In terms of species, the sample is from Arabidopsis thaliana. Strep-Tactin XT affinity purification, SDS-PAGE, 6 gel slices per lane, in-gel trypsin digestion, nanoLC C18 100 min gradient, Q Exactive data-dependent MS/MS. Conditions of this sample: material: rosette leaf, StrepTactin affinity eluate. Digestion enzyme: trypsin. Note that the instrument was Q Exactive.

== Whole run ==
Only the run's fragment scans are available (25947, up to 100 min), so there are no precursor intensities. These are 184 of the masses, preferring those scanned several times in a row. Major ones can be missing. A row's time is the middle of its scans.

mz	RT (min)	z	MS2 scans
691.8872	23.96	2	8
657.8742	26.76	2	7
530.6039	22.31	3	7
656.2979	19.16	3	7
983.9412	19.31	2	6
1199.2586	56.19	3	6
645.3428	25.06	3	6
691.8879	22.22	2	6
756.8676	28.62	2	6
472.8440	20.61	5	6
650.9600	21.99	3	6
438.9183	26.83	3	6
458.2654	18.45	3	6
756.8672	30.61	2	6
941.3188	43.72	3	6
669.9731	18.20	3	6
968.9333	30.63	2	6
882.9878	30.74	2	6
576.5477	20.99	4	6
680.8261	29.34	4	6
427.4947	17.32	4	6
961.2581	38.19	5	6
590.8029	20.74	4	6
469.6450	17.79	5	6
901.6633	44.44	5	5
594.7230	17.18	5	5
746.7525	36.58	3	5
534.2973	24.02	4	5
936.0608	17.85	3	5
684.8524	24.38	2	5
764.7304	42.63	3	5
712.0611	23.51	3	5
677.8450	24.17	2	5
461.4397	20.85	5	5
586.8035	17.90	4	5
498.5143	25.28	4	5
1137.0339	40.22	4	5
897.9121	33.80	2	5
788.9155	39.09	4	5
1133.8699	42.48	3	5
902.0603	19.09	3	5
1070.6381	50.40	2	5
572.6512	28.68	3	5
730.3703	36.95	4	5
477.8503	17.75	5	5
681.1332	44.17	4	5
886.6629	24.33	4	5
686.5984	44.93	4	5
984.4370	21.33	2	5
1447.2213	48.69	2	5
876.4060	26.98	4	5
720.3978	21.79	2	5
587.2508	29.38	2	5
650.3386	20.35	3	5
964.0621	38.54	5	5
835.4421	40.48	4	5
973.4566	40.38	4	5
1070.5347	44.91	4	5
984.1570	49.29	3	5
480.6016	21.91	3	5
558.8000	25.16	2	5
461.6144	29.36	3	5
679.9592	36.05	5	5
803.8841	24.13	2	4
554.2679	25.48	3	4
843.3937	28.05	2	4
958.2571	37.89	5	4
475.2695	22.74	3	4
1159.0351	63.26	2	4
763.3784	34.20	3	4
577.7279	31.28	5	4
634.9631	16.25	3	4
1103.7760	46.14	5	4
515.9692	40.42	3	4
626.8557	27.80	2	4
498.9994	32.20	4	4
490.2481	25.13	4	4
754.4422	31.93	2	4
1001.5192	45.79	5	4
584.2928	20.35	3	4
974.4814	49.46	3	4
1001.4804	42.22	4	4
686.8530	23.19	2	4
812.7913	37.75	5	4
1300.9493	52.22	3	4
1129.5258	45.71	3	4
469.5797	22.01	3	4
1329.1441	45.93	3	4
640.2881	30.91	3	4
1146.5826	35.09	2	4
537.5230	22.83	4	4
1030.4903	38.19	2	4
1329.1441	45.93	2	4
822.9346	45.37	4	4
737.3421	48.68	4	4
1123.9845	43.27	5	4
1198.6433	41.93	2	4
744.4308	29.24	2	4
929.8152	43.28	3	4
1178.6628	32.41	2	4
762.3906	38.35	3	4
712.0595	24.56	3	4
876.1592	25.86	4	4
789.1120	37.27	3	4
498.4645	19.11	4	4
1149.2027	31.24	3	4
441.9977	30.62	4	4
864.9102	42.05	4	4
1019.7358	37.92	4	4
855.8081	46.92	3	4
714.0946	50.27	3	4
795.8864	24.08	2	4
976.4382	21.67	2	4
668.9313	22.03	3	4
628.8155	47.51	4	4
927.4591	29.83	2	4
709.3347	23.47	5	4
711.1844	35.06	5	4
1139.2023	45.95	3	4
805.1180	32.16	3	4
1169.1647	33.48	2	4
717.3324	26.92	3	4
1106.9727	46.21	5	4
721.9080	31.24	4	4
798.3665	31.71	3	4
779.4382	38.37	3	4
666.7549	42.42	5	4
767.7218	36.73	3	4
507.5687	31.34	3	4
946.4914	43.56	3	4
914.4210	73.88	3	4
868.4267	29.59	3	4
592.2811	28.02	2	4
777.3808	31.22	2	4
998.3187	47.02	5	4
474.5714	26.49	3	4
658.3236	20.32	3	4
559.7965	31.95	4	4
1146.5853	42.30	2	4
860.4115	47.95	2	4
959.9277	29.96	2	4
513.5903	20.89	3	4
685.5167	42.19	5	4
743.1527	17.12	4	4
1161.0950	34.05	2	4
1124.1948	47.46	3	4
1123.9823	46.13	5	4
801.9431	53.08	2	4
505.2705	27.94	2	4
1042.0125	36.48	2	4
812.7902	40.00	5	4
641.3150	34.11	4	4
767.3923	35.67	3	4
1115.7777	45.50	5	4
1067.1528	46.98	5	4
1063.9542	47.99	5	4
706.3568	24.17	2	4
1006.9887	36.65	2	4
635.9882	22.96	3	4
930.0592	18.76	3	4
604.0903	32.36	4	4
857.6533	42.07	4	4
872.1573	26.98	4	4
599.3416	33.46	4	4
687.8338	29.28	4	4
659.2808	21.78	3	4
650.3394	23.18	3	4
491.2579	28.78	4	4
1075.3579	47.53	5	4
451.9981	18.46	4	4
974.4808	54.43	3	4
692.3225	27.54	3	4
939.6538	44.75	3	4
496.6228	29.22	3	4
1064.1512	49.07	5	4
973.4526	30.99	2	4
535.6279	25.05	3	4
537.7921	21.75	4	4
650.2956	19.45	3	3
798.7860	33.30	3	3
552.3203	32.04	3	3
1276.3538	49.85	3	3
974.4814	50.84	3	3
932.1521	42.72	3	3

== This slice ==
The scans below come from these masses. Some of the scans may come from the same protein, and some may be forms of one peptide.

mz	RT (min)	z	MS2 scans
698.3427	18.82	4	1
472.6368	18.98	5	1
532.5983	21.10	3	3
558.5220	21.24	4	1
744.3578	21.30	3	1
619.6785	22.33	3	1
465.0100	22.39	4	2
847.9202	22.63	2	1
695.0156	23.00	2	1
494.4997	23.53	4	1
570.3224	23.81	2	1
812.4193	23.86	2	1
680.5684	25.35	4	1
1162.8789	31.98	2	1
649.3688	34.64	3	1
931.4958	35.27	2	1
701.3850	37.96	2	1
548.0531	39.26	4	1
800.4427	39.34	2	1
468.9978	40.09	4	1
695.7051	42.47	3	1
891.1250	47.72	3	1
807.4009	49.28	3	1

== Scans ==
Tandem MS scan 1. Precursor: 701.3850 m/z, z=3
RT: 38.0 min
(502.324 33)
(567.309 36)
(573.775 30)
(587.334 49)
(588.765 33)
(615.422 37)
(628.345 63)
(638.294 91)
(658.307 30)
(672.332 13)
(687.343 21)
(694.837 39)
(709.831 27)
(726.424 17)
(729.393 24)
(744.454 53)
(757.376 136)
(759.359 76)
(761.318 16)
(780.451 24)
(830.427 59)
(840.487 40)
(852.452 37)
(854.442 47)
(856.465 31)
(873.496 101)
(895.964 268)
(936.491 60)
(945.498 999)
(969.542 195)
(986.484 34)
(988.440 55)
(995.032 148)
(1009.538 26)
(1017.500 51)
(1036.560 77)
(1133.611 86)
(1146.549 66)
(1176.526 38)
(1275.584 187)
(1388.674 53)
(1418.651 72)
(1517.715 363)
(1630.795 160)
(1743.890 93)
Peptide: LVVSLRGDEPYEELEILK (0.99)
Marked peaks: 502.324 y_4, 744.454 y_6, 873.496 y_7, 1036.560 y_8, 1133.611 y_9, 567.309 y_9^2, 852.452 y_14^2, 895.964 y_15^2, 945.498 y_16^2, 995.032 y_17^2, 969.542 b_9, 856.465 y_7-NH3, 936.491 y_16-H2O^2

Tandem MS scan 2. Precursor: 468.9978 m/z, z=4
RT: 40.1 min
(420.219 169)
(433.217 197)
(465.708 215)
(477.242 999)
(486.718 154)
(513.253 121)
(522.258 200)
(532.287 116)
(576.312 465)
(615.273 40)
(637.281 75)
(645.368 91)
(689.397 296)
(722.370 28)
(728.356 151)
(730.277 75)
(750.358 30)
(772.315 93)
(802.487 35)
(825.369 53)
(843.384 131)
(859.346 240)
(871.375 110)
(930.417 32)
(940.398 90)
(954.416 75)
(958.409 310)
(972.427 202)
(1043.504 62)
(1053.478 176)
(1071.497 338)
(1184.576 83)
Peptide: LSFKDIDEVILVGGSTR plus an aluminium ion in place of three protons (+23.958 Da), site not determined (0.90)
Marked peaks: 420.219 y_4, 477.242 y_5, 576.312 y_6, 689.397 y_7, 802.487 y_8, 615.273 b_5, 728.356 b_6, 843.384 b_7, 972.427 b_8, 486.718 b_8^2, 1071.497 b_9, 1184.576 b_10, 825.369 b_7-H2O, 954.416 b_8-H2O, 1053.478 b_9-H2O, 1043.504 a_9

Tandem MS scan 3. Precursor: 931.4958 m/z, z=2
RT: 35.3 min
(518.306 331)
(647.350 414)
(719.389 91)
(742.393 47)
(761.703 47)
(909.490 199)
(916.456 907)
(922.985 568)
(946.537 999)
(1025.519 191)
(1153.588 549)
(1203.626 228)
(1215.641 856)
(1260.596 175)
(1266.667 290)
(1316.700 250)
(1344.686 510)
Peptide: RVLFTLTDGPDEPFVR (0.60); or something else (0.40)
Marked peaks: 518.306 y_4, 647.350 y_5, 916.456 y_8, 946.537 b_8, 1215.641 b_11, 1344.686 b_12, 922.985 precursor-NH3^2

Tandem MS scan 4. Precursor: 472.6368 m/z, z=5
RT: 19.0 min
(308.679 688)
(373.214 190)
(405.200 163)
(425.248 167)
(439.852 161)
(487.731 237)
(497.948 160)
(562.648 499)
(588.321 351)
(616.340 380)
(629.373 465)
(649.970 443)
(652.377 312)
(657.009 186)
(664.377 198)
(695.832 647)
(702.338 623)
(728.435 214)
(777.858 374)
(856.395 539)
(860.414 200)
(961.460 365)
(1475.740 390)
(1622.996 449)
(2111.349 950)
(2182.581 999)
Peptide: AALGVHVSAYGEDKTEDSRPEK (0.90)
Marked peaks: 373.214 y_3, 616.340 y_5, 308.679 y_5^2, 860.414 y_7, 961.460 y_8, 695.832 y_12^2, 856.395 y_15^2, 649.970 y_17^3

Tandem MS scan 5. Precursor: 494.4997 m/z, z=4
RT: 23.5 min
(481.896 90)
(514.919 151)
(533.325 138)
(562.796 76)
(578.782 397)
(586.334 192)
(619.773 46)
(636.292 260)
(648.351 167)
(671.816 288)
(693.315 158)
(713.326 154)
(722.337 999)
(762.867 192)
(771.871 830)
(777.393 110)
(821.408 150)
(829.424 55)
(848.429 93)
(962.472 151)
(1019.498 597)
Peptide: GIYVVTADHGNAEDMVKR (0.99)
Marked peaks: 533.325 y_4, 648.351 y_5, 777.393 y_6, 848.429 y_7, 962.472 y_8, 1019.498 y_9, 578.782 y_10^2, 636.292 y_11^2, 671.816 y_12^2, 722.337 y_13^2, 481.896 y_13^3, 771.871 y_14^2, 514.919 y_14^3, 821.408 y_15^2, 762.867 y_14-H2O^2, 713.326 b_14-NH3^2

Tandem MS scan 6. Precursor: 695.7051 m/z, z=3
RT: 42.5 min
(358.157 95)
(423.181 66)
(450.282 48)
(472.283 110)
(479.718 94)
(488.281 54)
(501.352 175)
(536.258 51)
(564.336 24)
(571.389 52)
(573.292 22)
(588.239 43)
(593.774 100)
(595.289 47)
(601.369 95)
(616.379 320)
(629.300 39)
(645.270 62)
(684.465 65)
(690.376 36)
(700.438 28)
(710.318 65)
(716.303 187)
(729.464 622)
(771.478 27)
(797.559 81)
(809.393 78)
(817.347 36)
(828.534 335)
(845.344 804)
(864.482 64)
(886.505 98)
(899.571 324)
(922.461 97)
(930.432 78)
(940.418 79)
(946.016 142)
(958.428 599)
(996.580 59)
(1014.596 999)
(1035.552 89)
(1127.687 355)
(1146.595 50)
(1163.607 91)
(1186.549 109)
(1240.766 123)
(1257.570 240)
Peptide: GHYTEGAELIDAVLDVVRK (0.99)
Marked peaks: 501.352 y_4, 616.379 y_5, 729.464 y_6, 828.534 y_7, 899.571 y_8, 1014.596 y_9, 1127.687 y_10, 1240.766 y_11, 864.482 y_16^2, 946.016 y_17^2, 588.239 b_5, 645.270 b_6, 716.303 b_7, 845.344 b_8, 423.181 b_8^2, 958.428 b_9, 479.718 b_9^2, 536.258 b_10^2, 1186.549 b_11, 593.774 b_11^2, 1257.570 b_12, 629.300 b_12^2, 996.580 y_9-H2O, 940.418 b_9-H2O, 817.347 a_8, 930.432 a_9

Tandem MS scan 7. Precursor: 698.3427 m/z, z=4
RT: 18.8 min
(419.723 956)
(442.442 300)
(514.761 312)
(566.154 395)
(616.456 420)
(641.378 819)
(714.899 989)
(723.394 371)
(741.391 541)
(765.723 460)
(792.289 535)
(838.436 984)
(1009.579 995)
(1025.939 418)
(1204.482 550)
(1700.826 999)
Peptide: [-17.0265]-QQEQPHTDQESAFGSKPSPARPVSAK (0.60); or something else (0.40)
Marked peaks: 1009.579 y_10, 641.378 y_13^2, 714.899 y_14^2, 1204.482 b_10

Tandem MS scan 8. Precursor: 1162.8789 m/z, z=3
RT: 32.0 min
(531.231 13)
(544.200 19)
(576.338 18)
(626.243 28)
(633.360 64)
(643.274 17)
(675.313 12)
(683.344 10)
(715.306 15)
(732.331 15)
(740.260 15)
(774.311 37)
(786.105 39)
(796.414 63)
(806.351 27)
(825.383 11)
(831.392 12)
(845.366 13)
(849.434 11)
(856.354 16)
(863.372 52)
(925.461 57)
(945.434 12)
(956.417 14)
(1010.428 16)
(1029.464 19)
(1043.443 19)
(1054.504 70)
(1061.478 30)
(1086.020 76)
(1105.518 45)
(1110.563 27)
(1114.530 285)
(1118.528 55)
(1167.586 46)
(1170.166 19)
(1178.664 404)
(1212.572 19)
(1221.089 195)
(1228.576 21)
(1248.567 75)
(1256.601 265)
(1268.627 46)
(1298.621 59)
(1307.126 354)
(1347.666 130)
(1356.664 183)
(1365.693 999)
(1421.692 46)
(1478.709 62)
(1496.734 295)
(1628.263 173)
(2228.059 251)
Peptide: MVGENNEVTAS[+27.9949]VGGGSSGNSKMPTLEEYGTNLTK (0.35); or something else (0.65)
Marked peaks: 576.338 y_5, 633.360 y_6, 796.414 y_7, 925.461 y_8, 1054.504 y_9, 1167.586 y_10, 1268.627 y_11, 1365.693 y_12, 683.344 y_12^2, 1496.734 y_13, 1086.020 y_21^2, 2228.059 y_22, 1114.530 y_22^2, 1421.692 y_28^2, 1478.709 y_29^2, 531.231 b_5, 774.311 b_7, 1061.478 b_22^2, 1347.666 y_12-H2O, 1105.518 y_22-H2O^2, 1212.572 y_24-H2O^2, 1248.567 y_25-NH3^2, 1298.621 y_26-H2O^2, 856.354 b_8-NH3, 956.417 b_9-H2O

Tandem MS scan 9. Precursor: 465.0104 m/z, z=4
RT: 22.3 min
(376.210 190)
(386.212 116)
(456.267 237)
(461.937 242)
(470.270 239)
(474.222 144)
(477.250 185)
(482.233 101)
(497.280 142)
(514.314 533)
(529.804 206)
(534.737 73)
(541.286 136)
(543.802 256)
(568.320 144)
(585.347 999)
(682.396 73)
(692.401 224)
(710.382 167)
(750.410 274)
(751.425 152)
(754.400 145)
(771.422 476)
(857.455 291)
Peptide: TKEDVRPIFWANRPK (0.90)
Marked peaks: 514.314 y_4, 585.347 y_5, 771.422 y_6, 386.212 y_6^2, 692.401 y_11^2, 461.937 y_11^3, 474.222 b_4, 470.270 b_8^2, 543.802 b_9^2, 497.280 y_4-NH3, 568.320 y_5-NH3, 754.400 y_6-NH3

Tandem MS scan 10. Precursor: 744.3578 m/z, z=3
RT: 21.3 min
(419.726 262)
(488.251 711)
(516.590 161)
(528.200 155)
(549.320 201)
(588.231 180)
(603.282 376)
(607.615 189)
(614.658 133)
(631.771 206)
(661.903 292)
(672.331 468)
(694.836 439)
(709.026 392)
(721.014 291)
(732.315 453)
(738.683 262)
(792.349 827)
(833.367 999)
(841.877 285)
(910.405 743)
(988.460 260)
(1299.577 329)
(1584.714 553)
Compared with scan 4, this peptide measures about 128.10 Da lighter. Shifted by that mass, divided by the ion's charge: that scan's y_5 to 488.251 (y_4 here), y_7 to 732.315 (y_6 here), y_8 to 833.367 (y_7 here), y_12^2 to 631.771 (y_11^2 here), y_15^2 to 792.349 (y_14^2 here).
Peptide: AALGVHVSAYGEDKTEDSRPE (0.90)
Marked peaks: 488.251 y_4, 603.282 y_5, 732.315 y_6, 833.367 y_7, 631.771 y_11^2, 792.349 y_14^2, 841.877 y_15^2, 910.405 y_16^2, 988.460 y_18^2, 549.320 b_6, 738.683 precursor-NH3^3

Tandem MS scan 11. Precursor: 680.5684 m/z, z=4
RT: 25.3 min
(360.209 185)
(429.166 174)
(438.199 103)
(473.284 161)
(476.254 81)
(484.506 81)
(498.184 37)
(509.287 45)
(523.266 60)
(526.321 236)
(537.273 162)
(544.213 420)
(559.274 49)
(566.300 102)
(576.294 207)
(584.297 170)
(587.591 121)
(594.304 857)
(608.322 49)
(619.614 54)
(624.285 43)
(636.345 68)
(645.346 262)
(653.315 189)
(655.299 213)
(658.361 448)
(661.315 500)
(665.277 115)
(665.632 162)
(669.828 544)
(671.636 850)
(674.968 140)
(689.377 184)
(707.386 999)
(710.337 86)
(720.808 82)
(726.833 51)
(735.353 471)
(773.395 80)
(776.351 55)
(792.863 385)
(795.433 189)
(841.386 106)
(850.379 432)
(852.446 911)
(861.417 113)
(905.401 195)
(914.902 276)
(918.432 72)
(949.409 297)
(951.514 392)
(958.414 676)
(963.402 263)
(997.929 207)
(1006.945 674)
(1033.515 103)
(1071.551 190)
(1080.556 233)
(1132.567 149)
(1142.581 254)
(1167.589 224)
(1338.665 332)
Peptide: AHGTAVGLPSEDDMGNSEVGHNALGAGR (0.99)
Marked peaks: 473.284 y_5, 658.361 y_7, 795.433 y_8, 852.446 y_9, 951.514 y_10, 476.254 y_10^2, 1080.556 y_11, 1167.589 y_12, 584.297 y_12^2, 1338.665 y_14, 669.828 y_14^2, 735.353 y_15^2, 792.863 y_16^2, 850.379 y_17^2, 914.902 y_18^2, 958.414 y_19^2, 1006.945 y_20^2, 671.636 y_20^3, 537.273 b_6, 594.304 b_7, 707.386 b_8, 661.315 y_14-NH3^2, 726.833 y_15-NH3^2, 949.409 y_19-H2O^2, 997.929 y_20-H2O^2, 576.294 b_7-H2O, 689.377 b_8-H2O, 559.274 b_12-H2O^2, 509.287 a_6

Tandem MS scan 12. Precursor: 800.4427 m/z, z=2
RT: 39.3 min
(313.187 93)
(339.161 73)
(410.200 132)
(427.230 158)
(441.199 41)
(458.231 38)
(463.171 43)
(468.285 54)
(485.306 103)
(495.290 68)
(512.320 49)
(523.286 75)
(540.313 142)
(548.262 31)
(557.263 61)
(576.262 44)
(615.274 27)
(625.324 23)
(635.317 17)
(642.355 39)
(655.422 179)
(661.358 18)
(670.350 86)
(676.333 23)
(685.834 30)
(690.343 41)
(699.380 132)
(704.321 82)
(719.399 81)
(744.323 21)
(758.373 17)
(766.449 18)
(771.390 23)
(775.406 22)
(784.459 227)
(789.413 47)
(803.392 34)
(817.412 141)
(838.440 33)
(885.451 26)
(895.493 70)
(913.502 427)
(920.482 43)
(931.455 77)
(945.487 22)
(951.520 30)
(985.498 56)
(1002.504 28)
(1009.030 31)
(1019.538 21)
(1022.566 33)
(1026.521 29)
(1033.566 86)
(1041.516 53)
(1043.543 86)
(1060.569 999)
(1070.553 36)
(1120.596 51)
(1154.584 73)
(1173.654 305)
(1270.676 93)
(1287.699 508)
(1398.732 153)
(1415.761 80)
Peptide: AIQNLFEEGIQLPK (0.99)
Marked peaks: 485.306 y_4, 655.422 y_6, 784.459 y_7, 913.502 y_8, 1060.569 y_9, 1173.654 y_10, 1287.699 y_11, 1415.761 y_12, 313.187 b_3, 427.230 b_4, 540.313 b_5, 1002.504 b_9, 468.285 y_4-NH3, 766.449 y_7-H2O, 895.493 y_8-H2O, 1043.543 y_9-NH3, 1270.676 y_11-NH3, 1398.732 y_12-NH3, 699.380 y_12-H2O^2, 410.200 b_4-NH3, 523.286 b_5-NH3, 670.350 b_6-NH3, 512.320 a_5

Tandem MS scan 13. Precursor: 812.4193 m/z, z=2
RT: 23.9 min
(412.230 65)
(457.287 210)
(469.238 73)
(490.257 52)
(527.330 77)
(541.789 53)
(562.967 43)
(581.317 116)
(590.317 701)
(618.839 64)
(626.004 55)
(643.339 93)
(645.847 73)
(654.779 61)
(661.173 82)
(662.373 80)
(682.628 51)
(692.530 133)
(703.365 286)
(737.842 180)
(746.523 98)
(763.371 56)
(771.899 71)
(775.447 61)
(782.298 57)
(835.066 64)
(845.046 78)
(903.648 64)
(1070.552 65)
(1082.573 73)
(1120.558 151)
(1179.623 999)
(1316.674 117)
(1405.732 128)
Peptide: FAPEPSGYLHIGHAK (0.90)
Marked peaks: 412.230 y_4, 662.373 y_6, 775.447 y_7, 1082.573 y_10, 541.789 y_10^2, 1179.623 y_11, 590.317 y_11^2, 1405.732 y_13, 703.365 y_13^2, 581.317 y_11-H2O^2

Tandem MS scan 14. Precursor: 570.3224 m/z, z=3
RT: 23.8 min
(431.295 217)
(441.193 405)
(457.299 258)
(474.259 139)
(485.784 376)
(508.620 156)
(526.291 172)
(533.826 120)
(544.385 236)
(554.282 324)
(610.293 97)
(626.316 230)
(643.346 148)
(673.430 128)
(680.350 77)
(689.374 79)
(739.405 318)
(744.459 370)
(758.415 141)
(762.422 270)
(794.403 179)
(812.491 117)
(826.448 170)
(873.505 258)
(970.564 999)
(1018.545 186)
Peptide: GKPEVDLPEAEIGKVK (0.99)
Marked peaks: 431.295 y_4, 544.385 y_5, 673.430 y_6, 744.459 y_7, 873.505 y_8, 970.564 y_9, 485.784 y_9^2, 762.422 y_14^2, 508.620 y_14^3, 626.316 b_6, 739.405 b_7, 554.282 int(PEVDL)

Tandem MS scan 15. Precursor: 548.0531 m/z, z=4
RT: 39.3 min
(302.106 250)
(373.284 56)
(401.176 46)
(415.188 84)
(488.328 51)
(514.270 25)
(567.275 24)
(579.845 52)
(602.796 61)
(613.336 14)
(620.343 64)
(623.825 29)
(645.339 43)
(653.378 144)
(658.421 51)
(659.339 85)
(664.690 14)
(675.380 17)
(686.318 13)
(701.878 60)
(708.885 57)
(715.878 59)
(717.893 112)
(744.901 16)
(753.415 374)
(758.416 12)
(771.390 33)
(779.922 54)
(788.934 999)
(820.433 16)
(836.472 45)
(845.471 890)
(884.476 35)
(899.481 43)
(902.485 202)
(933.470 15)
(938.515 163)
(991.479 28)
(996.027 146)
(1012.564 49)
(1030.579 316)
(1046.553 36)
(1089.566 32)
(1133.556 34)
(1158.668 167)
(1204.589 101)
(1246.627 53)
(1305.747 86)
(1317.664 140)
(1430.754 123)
Peptide: VVDWLAAEFKKDEGIDLLK (0.99)
Marked peaks: 373.284 y_3, 658.421 y_6, 902.485 y_8, 1030.579 y_9, 1158.668 y_10, 579.845 y_10^2, 1305.747 y_11, 653.378 y_11^2, 717.893 y_12^2, 753.415 y_13^2, 788.934 y_14^2, 845.471 y_15^2, 938.515 y_16^2, 996.027 y_17^2, 613.336 b_5, 701.878 b_12^2, 884.476 y_8-H2O, 1012.564 y_9-H2O, 708.885 y_12-H2O^2, 744.901 y_13-NH3^2, 779.922 y_14-H2O^2, 836.472 y_15-H2O^2, 514.270 int(VDWL)

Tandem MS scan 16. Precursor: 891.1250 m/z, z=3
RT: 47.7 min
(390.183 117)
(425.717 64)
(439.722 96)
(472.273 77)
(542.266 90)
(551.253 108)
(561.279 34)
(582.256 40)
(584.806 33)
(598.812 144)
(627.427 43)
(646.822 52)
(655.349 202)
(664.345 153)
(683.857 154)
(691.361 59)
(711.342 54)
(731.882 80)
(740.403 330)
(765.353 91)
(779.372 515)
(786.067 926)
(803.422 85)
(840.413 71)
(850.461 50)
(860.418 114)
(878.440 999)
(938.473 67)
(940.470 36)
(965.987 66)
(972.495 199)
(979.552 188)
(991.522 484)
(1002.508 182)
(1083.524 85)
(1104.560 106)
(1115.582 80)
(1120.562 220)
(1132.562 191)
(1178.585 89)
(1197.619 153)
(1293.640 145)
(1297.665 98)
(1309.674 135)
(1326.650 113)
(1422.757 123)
Peptide: no confident match

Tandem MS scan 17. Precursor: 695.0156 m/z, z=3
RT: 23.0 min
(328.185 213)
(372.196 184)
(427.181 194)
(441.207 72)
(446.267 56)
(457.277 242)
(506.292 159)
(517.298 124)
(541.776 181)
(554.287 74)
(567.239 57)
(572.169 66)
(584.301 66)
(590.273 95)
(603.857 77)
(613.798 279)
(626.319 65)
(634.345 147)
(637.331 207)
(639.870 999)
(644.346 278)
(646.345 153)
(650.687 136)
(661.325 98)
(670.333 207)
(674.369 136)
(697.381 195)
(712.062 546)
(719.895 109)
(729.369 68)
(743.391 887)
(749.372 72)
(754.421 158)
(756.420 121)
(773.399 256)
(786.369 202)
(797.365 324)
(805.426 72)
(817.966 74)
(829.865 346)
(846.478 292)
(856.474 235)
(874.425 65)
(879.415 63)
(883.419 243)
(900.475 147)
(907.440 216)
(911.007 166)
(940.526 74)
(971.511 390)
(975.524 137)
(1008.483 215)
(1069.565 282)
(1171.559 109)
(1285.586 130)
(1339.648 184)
Peptide: GDGQDKGKPEVDLPEAEIGK via the M+1 peak (0.90)
Marked peaks: 446.267 y_4, 517.298 y_5, 646.345 y_6, 743.391 y_7, 372.196 y_7^2, 856.474 y_8, 971.511 y_9, 637.331 y_18^3, 786.369 b_8, 883.419 b_9, 613.798 b_12^2, 1339.648 b_13, 670.333 b_13^2, 661.325 b_13-H2O^2, 874.425 b_17-H2O^2, 328.185 int(VDL), 427.181 int(PEAE)

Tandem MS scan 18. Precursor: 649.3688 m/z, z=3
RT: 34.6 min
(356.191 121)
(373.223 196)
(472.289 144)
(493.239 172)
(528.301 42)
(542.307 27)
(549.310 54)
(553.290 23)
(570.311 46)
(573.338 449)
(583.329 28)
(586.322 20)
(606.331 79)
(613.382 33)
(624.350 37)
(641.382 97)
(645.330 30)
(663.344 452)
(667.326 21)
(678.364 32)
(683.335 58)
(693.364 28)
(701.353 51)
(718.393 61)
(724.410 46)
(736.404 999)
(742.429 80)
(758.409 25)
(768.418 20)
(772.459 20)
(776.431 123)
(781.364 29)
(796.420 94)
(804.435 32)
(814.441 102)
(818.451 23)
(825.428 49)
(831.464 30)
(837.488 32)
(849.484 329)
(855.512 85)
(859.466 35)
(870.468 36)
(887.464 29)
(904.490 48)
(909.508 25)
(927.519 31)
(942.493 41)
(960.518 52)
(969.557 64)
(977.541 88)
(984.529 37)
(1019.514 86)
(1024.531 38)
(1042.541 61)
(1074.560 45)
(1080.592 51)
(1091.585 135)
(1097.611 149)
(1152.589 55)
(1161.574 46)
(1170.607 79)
Peptide: VKNWITINQLYTVPTR (0.99)
Marked peaks: 373.223 y_3, 472.289 y_4, 573.338 y_5, 736.404 y_6, 849.484 y_7, 977.541 y_8, 1091.585 y_9, 528.301 b_4, 641.382 b_5, 742.429 b_6, 855.512 b_7, 969.557 b_8, 1097.611 b_9, 549.310 b_9^2, 356.191 y_3-NH3, 718.393 y_6-H2O, 831.464 y_7-H2O, 960.518 y_8-NH3, 1074.560 y_9-NH3, 624.350 b_5-NH3, 724.410 b_6-H2O, 837.488 b_7-H2O, 1080.592 b_9-NH3, 613.382 a_5, 542.307 int(KNWI)

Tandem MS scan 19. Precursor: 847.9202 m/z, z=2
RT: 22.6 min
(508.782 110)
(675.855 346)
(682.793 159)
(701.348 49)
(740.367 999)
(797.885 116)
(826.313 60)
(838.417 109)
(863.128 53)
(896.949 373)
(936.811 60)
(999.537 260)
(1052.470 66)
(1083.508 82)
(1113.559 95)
Peptide: QQQQVQNTPNQPER (0.60); or something else (0.40)
Marked peaks: 1083.508 y_9, 740.367 b_6

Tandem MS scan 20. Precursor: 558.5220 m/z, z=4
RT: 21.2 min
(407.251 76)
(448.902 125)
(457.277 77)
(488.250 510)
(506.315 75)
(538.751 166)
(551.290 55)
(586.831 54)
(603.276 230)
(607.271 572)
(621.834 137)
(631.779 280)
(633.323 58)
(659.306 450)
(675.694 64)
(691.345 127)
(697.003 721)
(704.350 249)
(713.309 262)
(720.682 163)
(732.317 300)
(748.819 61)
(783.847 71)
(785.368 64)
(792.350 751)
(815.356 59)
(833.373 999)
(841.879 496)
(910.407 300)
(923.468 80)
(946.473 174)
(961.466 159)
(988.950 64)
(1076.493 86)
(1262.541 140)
The same neutral mass as scan 10, at another charge and at about the same time. Recurring here: scan 10's y_4, y_5, y_6, y_7, y_11^2, y_14^2, y_15^2 and y_16^2.
Peptide: AALGVHVSAYGEDKTEDSRPE (0.99)
Marked peaks: 488.250 y_4, 603.276 y_5, 732.317 y_6, 833.373 y_7, 961.466 y_8, 1076.493 y_9, 538.751 y_9^2, 1262.541 y_11, 631.779 y_11^2, 713.309 y_12^2, 748.819 y_13^2, 792.350 y_14^2, 841.879 y_15^2, 910.407 y_16^2, 607.271 y_16^3, 659.306 y_18^3, 697.003 y_19^3, 720.682 y_20^3, 815.356 y_7-H2O, 691.345 b_14-NH3^2

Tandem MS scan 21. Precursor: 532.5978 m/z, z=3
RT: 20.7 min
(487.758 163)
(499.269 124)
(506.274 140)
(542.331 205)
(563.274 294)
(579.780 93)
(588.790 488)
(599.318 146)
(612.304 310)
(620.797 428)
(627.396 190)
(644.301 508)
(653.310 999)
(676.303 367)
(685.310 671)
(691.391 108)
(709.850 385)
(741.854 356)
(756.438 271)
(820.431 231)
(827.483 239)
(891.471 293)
Peptide: LLEDSM[+15.9949]AEK[+57.0215]MLSR (0.70); or something else (0.30)
Marked peaks: 506.274 y_4, 691.391 y_5, 820.431 y_6, 891.471 y_7, 563.274 y_9^2, 620.797 y_10^2, 685.310 y_11^2, 741.854 y_12^2, 588.790 y_10-CH4SO^2, 653.310 y_11-CH4SO^2, 676.303 y_11-H2O^2, 709.850 y_12-CH4SO^2

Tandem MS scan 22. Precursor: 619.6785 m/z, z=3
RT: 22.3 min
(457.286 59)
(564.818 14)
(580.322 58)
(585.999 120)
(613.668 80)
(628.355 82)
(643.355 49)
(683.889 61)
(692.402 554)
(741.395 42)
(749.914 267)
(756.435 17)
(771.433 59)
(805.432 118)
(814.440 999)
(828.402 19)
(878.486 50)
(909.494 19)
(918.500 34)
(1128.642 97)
Peptide: TKEDVRPIFWANRPK (0.99)
Marked peaks: 771.433 y_6, 918.500 y_7, 1128.642 y_9, 564.818 y_9^2, 692.402 y_11^2, 749.914 y_12^2, 814.440 y_13^2, 878.486 y_14^2, 683.889 y_11-NH3^2, 741.395 y_12-NH3^2, 805.432 y_13-H2O^2, 613.668 precursor-H2O^3

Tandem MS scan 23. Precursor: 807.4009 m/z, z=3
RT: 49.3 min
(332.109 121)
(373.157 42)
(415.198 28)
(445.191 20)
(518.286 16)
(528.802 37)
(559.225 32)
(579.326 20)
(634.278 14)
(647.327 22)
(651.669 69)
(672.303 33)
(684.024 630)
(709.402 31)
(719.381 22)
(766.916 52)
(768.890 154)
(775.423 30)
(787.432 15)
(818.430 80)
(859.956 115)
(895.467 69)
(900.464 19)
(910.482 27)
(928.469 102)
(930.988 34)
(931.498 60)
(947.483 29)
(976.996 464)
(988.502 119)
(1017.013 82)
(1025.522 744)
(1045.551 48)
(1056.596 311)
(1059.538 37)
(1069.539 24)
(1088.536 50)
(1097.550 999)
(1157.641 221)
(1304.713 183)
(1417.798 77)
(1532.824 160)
Peptide: SDELDAAWDLFTPALKELEEK (0.99)
Marked peaks: 518.286 y_4, 647.327 y_5, 775.423 y_6, 1056.596 y_9, 528.802 y_9^2, 1157.641 y_10, 579.326 y_10^2, 1304.713 y_11, 1417.798 y_12, 709.402 y_12^2, 1532.824 y_13, 766.916 y_13^2, 859.956 y_14^2, 895.467 y_15^2, 930.988 y_16^2, 988.502 y_17^2, 332.109 b_3, 445.191 b_4, 415.198 int(WDL), 931.498 y_16^2+i

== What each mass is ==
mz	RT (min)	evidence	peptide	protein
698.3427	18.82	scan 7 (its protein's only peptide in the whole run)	[-17.0265]-QQEQPHTDQESAFGSKPSPARPVSAK (uncertain)	MAP65-2, if the peptide is right (rests on one peptide)
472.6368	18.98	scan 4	AALGVHVSAYGEDKTEDSRPEK	ASN3
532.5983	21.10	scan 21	LLEDSM[+15.9949]AEK[+57.0215]MLSR (uncertain)	CLPC2, if the peptide is right
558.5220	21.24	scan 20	AALGVHVSAYGEDKTEDSRPE	ASN3
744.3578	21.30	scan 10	AALGVHVSAYGEDKTEDSRPE	ASN3
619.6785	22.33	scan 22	TKEDVRPIFWANRPK	MTHFR1 (or a close relative)
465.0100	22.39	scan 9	TKEDVRPIFWANRPK	MTHFR1 (or a close relative)
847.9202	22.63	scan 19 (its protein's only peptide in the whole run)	QQQQVQNTPNQPER (uncertain)	ATSPEN2, if the peptide is right (rests on one peptide)
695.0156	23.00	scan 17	GDGQDKGKPEVDLPEAEIGK via the M+1 peak	At5g26710
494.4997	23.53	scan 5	GIYVVTADHGNAEDMVKR	PGM1 (or a close relative)
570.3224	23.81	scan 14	GKPEVDLPEAEIGKVK	At5g26710
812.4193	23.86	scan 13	FAPEPSGYLHIGHAK	At5g26710
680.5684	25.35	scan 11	AHGTAVGLPSEDDMGNSEVGHNALGAGR	PGM1 (or a close relative)
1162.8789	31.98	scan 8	MVGENNEVTAS[+27.9949]VGGGSSGNSKMPTLEEYGTNLTK (only a guess)	CLPC2, if the peptide is right
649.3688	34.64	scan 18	VKNWITINQLYTVPTR	TGG1
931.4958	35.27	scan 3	RVLFTLTDGPDEPFVR (uncertain)	At5g26710, if the peptide is right
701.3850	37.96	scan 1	LVVSLRGDEPYEELEILK	ISPG
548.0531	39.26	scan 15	VVDWLAAEFKKDEGIDLLK	HSP70-6
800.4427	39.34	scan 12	AIQNLFEEGIQLPK	LOX2
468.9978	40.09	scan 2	LSFKDIDEVILVGGSTR + an aluminium ion in place of three protons (+23.958 Da) (site open)	HSP70-6 (or a close relative)
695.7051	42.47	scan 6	GHYTEGAELIDAVLDVVRK	TUBB6 (or a close relative)
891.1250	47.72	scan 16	not assigned	-
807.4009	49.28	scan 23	SDELDAAWDLFTPALKELEEK	G6PD1

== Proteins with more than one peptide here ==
- Scans 2 and 15: 2 peptides of Heat shock 70 kDa protein 6, chloroplastic (HSP70-6, Q9STW6). These scans cover residues 307-325 and 400-416 of its 718 residues. 1 of the peptides could also come from a close relative.
- Scans 4, 10 and 20: 2 peptides of Asparagine synthetase [glutamine-hydrolyzing] 3 (ASN3, Q9LFU1). These scans cover residues 545-566 of its 578 residues.
- Scans 5 and 11: 2 peptides of 2,3-bisphosphoglycerate-independent phosphoglycerate mutase 1 (PGM1, O04499). These scans cover residues 64-91 and 463-480 of its 557 residues. Each could also come from a close relative.
- Scans 13, 14 and 17: 3 peptides of Glutamate--tRNA ligase, cytoplasmic (At5g26710, O82462). These scans cover residues 194-215 and 218-232 of its 719 residues. Scan 3 may belong here too.